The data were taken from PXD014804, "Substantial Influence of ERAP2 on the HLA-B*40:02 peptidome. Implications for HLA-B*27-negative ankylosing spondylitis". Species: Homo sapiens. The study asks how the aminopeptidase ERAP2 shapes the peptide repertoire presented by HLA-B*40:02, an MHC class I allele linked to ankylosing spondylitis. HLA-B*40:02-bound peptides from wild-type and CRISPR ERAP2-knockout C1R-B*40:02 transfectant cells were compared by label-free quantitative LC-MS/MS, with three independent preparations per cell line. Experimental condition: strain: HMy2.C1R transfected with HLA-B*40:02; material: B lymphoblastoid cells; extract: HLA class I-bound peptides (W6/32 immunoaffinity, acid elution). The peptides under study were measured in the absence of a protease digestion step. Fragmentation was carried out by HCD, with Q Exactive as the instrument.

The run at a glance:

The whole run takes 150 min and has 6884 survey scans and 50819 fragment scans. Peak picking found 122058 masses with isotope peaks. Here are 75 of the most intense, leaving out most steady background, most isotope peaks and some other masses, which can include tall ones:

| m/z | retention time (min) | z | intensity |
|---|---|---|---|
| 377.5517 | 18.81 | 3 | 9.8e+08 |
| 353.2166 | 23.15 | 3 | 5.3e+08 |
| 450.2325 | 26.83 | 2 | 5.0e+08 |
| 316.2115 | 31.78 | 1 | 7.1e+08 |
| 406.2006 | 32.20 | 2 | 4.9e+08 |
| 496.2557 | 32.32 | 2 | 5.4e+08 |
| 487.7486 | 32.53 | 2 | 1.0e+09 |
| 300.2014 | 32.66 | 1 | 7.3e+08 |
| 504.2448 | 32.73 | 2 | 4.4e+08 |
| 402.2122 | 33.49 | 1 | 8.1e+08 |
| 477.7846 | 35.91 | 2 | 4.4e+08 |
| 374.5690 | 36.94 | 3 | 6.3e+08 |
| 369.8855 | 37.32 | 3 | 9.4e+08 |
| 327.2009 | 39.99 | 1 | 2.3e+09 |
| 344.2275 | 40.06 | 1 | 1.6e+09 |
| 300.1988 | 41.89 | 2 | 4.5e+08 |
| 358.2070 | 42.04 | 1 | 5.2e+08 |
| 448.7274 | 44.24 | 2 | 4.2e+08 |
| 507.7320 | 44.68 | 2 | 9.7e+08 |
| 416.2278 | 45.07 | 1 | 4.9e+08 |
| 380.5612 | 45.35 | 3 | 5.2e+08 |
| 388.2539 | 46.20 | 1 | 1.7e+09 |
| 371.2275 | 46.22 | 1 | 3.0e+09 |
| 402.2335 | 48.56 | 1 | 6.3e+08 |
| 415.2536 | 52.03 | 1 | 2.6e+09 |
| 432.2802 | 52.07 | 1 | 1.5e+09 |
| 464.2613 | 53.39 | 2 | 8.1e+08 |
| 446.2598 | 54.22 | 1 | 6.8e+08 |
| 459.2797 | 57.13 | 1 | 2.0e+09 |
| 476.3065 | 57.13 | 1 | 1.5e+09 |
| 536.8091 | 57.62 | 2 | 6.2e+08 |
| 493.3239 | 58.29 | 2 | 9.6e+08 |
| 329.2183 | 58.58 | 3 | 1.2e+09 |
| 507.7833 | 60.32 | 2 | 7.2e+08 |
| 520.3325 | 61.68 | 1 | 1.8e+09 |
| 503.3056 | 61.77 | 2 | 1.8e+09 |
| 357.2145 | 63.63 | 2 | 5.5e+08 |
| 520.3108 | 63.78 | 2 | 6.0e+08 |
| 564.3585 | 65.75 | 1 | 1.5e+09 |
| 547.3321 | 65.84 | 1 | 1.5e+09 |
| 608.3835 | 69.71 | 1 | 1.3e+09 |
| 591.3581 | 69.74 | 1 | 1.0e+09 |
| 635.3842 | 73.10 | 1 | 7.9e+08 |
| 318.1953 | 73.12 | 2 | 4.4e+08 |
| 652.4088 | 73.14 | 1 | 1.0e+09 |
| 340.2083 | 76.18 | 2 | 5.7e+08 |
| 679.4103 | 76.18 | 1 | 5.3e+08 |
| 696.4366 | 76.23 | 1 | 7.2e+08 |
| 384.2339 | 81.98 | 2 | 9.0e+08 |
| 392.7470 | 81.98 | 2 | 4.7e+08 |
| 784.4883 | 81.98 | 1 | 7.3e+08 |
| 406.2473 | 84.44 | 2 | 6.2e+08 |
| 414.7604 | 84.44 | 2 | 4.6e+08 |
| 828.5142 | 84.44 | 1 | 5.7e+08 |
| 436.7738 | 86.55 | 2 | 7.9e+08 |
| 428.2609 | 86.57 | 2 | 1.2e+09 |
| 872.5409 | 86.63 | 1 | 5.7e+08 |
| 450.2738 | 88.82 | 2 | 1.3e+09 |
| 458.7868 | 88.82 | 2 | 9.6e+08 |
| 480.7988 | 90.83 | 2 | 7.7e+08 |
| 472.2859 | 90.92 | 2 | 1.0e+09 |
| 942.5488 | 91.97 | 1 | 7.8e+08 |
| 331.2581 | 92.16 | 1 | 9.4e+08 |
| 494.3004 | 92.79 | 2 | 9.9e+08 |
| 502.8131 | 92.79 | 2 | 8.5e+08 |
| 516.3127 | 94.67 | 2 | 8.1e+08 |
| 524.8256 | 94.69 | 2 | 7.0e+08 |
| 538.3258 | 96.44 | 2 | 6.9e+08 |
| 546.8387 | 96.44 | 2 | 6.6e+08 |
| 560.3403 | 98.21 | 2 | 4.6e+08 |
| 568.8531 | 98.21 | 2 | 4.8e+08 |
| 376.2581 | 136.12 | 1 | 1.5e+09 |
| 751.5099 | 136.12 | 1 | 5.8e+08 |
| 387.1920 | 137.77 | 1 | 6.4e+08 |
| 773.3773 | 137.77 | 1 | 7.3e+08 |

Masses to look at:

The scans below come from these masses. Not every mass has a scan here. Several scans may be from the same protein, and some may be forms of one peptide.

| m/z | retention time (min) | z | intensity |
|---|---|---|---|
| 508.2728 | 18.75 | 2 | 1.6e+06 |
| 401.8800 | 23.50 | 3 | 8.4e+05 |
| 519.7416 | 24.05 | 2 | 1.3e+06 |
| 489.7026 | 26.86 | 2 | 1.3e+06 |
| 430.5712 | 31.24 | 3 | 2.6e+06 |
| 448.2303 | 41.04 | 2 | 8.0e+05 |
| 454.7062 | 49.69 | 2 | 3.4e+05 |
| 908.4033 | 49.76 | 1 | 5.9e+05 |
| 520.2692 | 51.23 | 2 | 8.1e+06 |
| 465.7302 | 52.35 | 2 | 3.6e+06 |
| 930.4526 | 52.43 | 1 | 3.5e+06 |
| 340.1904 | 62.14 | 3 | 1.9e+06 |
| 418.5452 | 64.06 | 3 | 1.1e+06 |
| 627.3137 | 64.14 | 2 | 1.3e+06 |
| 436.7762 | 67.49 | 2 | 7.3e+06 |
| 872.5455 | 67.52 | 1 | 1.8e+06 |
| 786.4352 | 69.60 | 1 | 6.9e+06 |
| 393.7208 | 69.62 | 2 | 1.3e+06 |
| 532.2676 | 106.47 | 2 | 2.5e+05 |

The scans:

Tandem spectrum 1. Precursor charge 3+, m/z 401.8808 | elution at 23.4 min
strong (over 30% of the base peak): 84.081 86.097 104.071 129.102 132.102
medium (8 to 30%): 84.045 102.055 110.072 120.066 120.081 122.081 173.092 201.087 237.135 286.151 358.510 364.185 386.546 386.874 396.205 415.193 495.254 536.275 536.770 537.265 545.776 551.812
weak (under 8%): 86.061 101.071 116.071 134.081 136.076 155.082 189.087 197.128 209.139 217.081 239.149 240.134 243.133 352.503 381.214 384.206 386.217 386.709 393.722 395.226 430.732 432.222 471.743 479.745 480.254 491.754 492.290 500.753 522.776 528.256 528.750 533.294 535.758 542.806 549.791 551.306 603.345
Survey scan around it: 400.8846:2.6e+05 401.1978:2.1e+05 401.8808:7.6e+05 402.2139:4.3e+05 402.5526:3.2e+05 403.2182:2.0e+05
Fragment matches:
84.045  imm E-H2O
84.081  imm K-NH3
86.097  imm L/I
101.071  imm Q
102.055  imm E
132.102  y1
286.151  b2
386.709  y6-NH3 2+
395.226  y6 2+
396.205  parent-NH3 3+
415.193  b3
479.745  b7 2+
528.256  b8-NH3 2+
533.294  y4
536.770  b8 2+
Plausible peptides: {"REEQKRMNL": "near certain, 98%"}

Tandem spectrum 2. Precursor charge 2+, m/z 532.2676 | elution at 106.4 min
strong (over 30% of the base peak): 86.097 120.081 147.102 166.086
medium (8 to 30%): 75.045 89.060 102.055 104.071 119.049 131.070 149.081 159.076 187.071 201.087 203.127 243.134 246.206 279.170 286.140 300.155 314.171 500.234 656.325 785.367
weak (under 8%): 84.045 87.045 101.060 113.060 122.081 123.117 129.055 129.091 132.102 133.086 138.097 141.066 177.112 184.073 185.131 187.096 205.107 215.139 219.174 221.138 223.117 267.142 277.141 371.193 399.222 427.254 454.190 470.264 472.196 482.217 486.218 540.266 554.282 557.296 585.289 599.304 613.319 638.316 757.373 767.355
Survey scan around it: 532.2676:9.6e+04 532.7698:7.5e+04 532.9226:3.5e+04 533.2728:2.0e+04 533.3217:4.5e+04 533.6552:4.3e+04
Fragment matches:
84.045  imm E-H2O
86.097  imm L/I
102.055  imm E
120.081  imm F
159.076  a2
166.086  y1
187.071  b2
201.087  int(AE)
215.139  int(EL-CO)
243.134  int(EL)
279.170  y2
286.140  b3
300.155  int(GEL)
314.171  int(ELA)
371.193  int(GELA)
399.222  int(VGEL)
427.254  int(LAEL)
454.190  b5-H2O
557.296  a6
585.289  b6
638.316  b7-H2O
656.325  b7
757.373  a8
767.355  b8-H2O
785.367  b8
Plausible peptides: {"GEVGELAELF": "near certain, 99%"}

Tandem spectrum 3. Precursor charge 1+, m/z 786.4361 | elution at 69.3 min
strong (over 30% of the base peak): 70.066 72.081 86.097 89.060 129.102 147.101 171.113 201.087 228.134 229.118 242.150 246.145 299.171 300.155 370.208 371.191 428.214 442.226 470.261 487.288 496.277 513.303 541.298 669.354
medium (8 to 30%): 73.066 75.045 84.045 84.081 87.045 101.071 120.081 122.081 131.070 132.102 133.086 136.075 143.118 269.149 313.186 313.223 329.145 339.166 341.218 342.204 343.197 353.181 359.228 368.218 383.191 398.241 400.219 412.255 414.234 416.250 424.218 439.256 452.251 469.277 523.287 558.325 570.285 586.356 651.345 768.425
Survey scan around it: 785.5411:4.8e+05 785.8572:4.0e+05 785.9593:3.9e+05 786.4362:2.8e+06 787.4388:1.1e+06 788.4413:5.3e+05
Fragment matches:
72.081  imm V
84.045  imm E-H2O
86.097  imm L/I
101.071  imm Q
201.087  b2
228.134  y2-H2O
242.150  int(AGL)
246.145  y2
299.171  int(GLQ)
300.155  b3
341.218  y3-H2O
343.197  a4
353.181  b4-H2O
359.228  y3
370.208  int(AGLQ)
371.191  b4
398.241  y4-H2O
400.219  a5
416.250  y4
428.214  b5
470.261  y5-NH3
487.288  y5
513.303  a6
523.287  b6-H2O
541.298  b6
586.356  y6
651.345  b7-H2O
669.354  b7
768.425  parent-H2O
Plausible peptides: {"AEVAGLQV": "near certain, 99%"}

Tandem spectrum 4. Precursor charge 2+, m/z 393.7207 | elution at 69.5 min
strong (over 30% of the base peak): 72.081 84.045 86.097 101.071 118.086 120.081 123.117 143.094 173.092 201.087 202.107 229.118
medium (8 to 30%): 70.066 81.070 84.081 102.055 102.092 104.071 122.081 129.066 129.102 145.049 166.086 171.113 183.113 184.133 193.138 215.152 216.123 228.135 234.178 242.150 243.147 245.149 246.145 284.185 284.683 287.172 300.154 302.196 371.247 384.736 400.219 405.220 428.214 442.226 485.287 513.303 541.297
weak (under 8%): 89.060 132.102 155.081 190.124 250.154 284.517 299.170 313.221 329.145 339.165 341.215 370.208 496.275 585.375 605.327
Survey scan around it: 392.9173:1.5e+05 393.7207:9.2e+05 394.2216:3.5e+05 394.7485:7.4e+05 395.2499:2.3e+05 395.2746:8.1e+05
The same neutral mass as scan 3, in a different charge state and at about the same time. The peaks in common include that scan's b2, b3, b5, b6 and y2.
Fragment matches:
72.081  imm V
84.045  imm E-H2O
86.097  imm L/I
101.071  imm Q
102.055  imm E
118.086  y1
173.092  a2
201.087  b2
228.135  y2-H2O
229.118  y2-NH3
242.150  int(AGL)
246.145  y2
299.170  int(GLQ)
300.154  b3
370.208  int(AGLQ)
400.219  a5
428.214  b5
513.303  a6
541.297  b6
Plausible peptides: {"AEVAGLQV": "very likely, 95%"}

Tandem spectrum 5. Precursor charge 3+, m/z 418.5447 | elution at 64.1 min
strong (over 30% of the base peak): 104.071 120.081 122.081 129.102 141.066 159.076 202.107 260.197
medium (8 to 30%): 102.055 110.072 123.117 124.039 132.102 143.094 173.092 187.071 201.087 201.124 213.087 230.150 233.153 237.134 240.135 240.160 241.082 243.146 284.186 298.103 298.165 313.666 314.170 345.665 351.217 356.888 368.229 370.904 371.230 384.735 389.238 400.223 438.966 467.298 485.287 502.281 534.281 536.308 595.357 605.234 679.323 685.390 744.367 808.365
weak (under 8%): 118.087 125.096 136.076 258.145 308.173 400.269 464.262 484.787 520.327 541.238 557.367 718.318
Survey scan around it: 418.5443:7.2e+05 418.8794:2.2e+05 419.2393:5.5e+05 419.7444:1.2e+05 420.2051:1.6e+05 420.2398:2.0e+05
Fragment matches:
102.055  imm E
120.081  imm F
132.102  y1
159.076  a2
187.071  b2
260.197  y2
371.230  y3-H2O
389.238  y3
502.281  y8-CH4SO 2+
534.281  y8 2+
536.308  y4
541.238  b5-CH4SO
605.234  b5
718.318  b6
Plausible peptides: {"GEM(ox)RDLFEKL": "near certain, 99%"}

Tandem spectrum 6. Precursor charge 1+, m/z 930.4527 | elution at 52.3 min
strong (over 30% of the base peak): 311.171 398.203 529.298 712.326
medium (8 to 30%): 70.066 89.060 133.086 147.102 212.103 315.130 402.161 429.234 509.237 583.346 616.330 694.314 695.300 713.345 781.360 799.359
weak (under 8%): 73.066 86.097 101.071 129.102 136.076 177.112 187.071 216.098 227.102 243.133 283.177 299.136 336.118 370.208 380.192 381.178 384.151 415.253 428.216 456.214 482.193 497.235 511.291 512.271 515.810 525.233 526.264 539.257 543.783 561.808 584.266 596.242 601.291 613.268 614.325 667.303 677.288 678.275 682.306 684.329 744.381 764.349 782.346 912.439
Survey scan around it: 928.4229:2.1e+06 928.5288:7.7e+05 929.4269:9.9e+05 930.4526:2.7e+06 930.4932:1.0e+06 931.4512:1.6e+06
Fragment matches:
70.066  imm P
86.097  imm L/I
101.071  imm Q
187.071  b2
212.103  int(PN)
216.098  int(QS)
299.136  int(SPN)
311.171  int(PNV)
315.130  b3
384.151  b4-H2O
398.203  int(SPNV)
402.161  b4
482.193  b5-NH3
511.291  y5-H2O
512.271  y5-NH3
529.298  y5
616.330  y6
684.329  a7
694.314  b7-H2O
695.300  b7-NH3
712.326  b7
744.381  y7
799.359  b8
912.439  parent-H2O
Plausible peptides: {"GEQSPNVSL": "near certain, 99%"}

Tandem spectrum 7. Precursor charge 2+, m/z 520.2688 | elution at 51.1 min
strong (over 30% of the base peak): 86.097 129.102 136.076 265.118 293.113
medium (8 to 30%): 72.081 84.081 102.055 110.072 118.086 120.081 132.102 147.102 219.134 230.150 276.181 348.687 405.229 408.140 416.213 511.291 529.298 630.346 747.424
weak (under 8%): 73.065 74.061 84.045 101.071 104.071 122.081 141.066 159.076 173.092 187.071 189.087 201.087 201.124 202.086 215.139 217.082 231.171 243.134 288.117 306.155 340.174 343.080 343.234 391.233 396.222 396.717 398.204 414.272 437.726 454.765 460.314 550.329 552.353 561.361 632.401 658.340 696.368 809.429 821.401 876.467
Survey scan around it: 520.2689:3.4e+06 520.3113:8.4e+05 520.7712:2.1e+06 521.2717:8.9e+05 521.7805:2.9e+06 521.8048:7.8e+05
Fragment matches:
72.081  imm V
74.061  imm T
84.045  imm E-H2O
84.081  imm K-NH3
86.097  imm L/I
102.055  imm E
118.086  y1
136.076  imm Y
159.076  int(DA-CO)
173.092  int(AT)
187.071  int(DA)
201.124  y2-H2O
215.139  int(IT)
219.134  y2
230.150  int(TK)
265.118  a2
288.117  int(DAT)
293.113  b2
343.234  int(TKI)
408.140  b3
414.272  int(ATKI)
416.213  int(DATK)
460.314  y4
561.361  y5
632.401  y6
747.424  y7
821.401  b7
876.467  y8
Plausible peptides: {"YEDATKITV": "near certain, 99%"}

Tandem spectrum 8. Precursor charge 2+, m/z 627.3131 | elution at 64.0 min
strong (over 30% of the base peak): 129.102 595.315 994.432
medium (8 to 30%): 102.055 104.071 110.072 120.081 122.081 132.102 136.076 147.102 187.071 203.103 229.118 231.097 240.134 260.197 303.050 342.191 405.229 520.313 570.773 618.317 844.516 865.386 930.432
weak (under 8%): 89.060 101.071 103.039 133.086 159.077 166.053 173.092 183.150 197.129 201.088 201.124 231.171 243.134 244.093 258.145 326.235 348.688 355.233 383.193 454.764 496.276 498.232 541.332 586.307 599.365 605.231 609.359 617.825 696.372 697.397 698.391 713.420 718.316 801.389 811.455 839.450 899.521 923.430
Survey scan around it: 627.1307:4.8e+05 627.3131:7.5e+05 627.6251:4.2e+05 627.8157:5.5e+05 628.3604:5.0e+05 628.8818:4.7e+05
Same neutral mass as scan 5, in a different charge state and at about the same time. Shared peaks include that scan's b2, b5, b6, y1 and y2.
Fragment matches:
102.055  imm E
120.081  imm F
132.102  y1
159.077  a2
187.071  b2
260.197  y2
595.315  parent-CH4SO 2+
605.231  b5
718.316  b6
801.389  b7-CH4SO
865.386  b7
930.432  b8-CH4SO
994.432  b8
Plausible peptides: {"GEM(ox)RDLFEKL": "near certain, 99%"}

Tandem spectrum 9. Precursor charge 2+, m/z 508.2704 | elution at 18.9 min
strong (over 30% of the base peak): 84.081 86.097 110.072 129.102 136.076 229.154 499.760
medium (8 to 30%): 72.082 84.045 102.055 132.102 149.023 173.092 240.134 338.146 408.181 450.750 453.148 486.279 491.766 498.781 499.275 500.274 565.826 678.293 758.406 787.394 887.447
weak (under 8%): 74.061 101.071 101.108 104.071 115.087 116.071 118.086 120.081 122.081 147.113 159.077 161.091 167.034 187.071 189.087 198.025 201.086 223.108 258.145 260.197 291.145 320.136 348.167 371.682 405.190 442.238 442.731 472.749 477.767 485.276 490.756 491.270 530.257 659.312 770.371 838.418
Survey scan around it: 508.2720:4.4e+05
Fragment matches:
84.045  imm E-H2O
84.081  imm K-NH3
86.097  imm L/I
101.071  imm Q
101.108  a1
102.055  imm E
132.102  y1
229.154  y2
240.134  b2-H2O
258.145  b2
442.731  b8 2+
499.275  parent-H2O 2+
499.760  parent-NH3 2+
758.406  y7
770.371  b7-NH3
787.394  b7
887.447  y8
Plausible peptides: {"KESAKDQPL": "very likely, 90%"}

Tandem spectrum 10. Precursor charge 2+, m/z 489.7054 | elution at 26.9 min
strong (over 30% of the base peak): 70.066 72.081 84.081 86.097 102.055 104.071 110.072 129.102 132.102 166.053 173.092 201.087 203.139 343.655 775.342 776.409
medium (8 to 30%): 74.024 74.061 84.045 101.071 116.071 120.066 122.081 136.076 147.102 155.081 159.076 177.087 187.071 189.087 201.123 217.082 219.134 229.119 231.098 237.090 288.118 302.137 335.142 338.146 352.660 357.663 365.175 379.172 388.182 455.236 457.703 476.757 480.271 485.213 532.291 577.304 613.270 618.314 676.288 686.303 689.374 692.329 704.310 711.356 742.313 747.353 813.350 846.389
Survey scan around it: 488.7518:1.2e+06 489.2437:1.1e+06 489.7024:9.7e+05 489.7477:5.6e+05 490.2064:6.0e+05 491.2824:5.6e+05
Fragment matches:
84.045  imm E-H2O
101.071  imm Q
102.055  imm E
110.072  imm H
166.053  y1
173.092  a2
201.087  b2
237.090  y2
302.137  y3-CH4SO
338.146  b3
457.703  parent-CH4SO 2+
485.213  b4
613.270  b5
742.313  b6
813.350  b7
Plausible peptides: {"AEHFQEAM(ox)": "near certain, 99%"}

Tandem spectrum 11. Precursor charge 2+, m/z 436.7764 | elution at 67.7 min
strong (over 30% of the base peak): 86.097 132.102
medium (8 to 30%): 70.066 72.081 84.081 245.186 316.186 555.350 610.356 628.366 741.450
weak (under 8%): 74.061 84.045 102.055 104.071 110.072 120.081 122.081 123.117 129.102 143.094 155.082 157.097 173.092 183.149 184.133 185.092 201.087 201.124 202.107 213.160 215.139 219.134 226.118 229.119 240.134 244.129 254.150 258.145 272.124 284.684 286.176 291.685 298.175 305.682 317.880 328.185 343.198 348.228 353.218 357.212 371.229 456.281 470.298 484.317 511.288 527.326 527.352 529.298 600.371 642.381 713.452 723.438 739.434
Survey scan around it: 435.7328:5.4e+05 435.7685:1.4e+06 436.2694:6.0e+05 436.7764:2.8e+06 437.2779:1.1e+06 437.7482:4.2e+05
Fragment matches:
72.081  imm V
74.061  imm T
84.045  imm E-H2O
84.081  imm K-NH3
86.097  imm L/I
102.055  imm E
129.102  int(VG-CO)
132.102  y1
157.097  int(VG)
213.160  int(IV)
215.139  int(TL)
240.134  b2-H2O
245.186  y2
258.145  b2
305.682  b6-H2O 2+
353.218  b3-H2O
371.229  b3
470.298  b4
484.317  y5-H2O
600.371  a6
610.356  b6-H2O
628.366  b6
713.452  a7
723.438  b7-H2O
741.450  b7
Plausible peptides: {"KEIVGTLL": "very likely, 90%"}
Another precursor seems to contribute: KDIVVPSL/2 at m/z 435.77, with y2 219.134, b2 244.129, y3 316.186, b3 357.212, b4 456.281, b5 555.350, b7 739.434

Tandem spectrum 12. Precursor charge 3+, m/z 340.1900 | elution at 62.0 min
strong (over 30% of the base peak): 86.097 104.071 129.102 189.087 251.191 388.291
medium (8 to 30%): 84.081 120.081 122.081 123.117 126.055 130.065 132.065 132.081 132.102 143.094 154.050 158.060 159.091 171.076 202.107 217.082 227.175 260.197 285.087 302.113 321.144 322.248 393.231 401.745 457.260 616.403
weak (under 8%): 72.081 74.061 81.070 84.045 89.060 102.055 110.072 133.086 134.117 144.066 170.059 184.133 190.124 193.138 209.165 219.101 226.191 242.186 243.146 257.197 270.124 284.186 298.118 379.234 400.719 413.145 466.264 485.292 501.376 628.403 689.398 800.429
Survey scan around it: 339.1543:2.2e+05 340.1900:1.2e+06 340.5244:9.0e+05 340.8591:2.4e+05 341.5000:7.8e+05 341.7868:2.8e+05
Fragment matches:
84.045  imm E-H2O
84.081  imm K-NH3
86.097  imm L/I
102.055  imm E
132.102  y1
159.091  imm W
189.087  a2
217.082  b2
242.186  y2-H2O
251.191  y4 2+
257.197  int(KK)
260.197  y2
302.113  int(WD)
388.291  y3
393.231  y6-NH3 2+
401.745  y6 2+
457.260  y7-H2O 2+
466.264  y7 2+
501.376  y4
616.403  y5
Plausible peptides: {"SEWDIKKL": "near certain, 99%"}

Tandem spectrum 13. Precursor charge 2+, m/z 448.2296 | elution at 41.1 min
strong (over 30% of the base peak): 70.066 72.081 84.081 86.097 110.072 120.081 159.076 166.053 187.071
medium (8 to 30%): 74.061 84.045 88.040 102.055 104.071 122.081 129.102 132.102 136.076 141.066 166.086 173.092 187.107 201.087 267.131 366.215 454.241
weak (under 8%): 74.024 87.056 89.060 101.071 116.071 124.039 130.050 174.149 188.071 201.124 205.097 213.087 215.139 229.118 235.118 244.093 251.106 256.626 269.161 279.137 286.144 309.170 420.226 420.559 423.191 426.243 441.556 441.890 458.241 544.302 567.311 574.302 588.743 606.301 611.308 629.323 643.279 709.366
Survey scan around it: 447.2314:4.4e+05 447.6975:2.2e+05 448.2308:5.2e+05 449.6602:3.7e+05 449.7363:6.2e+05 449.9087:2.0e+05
Fragment matches: none
Plausible peptides: not identified

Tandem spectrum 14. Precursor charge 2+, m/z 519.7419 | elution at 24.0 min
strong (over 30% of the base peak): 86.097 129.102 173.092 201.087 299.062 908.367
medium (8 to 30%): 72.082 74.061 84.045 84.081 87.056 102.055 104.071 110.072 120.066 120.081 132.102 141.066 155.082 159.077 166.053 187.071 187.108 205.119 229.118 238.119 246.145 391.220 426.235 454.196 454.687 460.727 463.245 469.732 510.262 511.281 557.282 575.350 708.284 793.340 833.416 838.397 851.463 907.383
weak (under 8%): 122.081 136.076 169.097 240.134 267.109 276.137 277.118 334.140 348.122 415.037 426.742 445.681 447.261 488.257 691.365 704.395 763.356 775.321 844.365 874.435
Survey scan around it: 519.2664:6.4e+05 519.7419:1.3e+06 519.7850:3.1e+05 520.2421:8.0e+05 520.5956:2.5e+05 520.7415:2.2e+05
Fragment matches:
74.061  imm T
84.045  imm E-H2O
84.081  imm K-NH3
86.097  imm L/I
87.056  imm N
102.055  imm E
132.102  y1
173.092  a2
201.087  b2
229.118  y2-NH3
246.145  y2
348.122  b3
445.681  b8-NH3 2+
454.196  b8 2+
691.365  y6
793.340  b7
838.397  y7
907.383  b8
Plausible peptides: {"AEM(ox)KSTENL": "near certain, 98%"}
Another precursor seems to contribute: GEFEKGGKSV/2 at m/z 519.27, with b2 187.071, y2 205.119, b3 334.140, y6 575.350, y7 704.395, b8 833.416, y8 851.463

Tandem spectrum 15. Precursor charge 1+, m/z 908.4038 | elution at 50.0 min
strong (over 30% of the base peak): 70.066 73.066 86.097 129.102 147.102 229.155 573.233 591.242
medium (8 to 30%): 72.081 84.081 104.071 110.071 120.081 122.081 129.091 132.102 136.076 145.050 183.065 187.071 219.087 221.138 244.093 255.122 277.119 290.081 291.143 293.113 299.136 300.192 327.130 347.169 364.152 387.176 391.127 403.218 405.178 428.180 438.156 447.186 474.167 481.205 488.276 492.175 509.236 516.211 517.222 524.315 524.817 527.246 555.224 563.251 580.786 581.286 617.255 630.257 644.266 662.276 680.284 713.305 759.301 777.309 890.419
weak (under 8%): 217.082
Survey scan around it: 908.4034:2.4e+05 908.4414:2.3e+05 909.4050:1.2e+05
Fragment matches:
72.081  imm V
86.097  imm L/I
132.102  y1
187.071  b2
244.093  b3
327.130  b4-CH4SO
391.127  b4
405.178  int(GM(ox)TV)
428.180  b5-CH4SO
474.167  b5-H2O
492.175  b5
527.246  b6-CH4SO
563.251  a6
573.233  b6-H2O
591.242  b6
630.257  b7-H2O
713.305  b8-CH4SO
759.301  b8-H2O
777.309  b8
Plausible peptides: {"GEGM(ox)TVGEL": "near certain, 99%"}

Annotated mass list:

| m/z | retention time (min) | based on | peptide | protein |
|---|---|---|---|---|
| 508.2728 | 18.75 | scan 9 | KESAKDQPL | AKAP11 |
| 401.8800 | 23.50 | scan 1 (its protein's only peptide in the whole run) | REEQKRMNL | FAM111B (rests on one peptide) |
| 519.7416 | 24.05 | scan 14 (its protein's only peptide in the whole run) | AEM(ox)KSTENL | ZGRF1 (rests on one peptide) |
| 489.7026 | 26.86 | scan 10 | AEHFQEAM(ox) | SDF4 |
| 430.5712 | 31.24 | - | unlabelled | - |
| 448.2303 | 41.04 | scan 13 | unlabelled | - |
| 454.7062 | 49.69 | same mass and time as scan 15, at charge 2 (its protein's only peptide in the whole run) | GEGM(ox)TVGEL | MOAP1 (rests on one peptide) |
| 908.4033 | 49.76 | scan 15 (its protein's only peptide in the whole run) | GEGM(ox)TVGEL | MOAP1 (rests on one peptide) |
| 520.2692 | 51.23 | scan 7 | YEDATKITV | RPA1 |
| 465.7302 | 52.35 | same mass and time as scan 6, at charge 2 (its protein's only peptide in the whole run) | GEQSPNVSL | DCAF6 (rests on one peptide) |
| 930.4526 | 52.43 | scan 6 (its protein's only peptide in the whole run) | GEQSPNVSL | DCAF6 (rests on one peptide) |
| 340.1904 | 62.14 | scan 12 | SEWDIKKL | AKAP11 |
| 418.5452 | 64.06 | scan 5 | GEM(ox)RDLFEKL | MGA |
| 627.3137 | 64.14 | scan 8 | GEM(ox)RDLFEKL | MGA |
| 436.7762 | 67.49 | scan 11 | KEIVGTLL | LSM5 |
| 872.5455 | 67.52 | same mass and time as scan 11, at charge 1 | KEIVGTLL | LSM5 |
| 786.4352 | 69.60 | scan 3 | AEVAGLQV | PREX1 |
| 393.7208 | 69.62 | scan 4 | AEVAGLQV | PREX1 |
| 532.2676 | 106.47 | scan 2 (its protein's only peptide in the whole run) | GEVGELAELF | DCTPP1 (rests on one peptide) |

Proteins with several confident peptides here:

- Scans 9 and 12: 2 peptides of A-kinase anchor protein 11 (AKAP11, Q9UKA4). These scans cover residues 1037-1045 and 1113-1120 of its 1901 residues.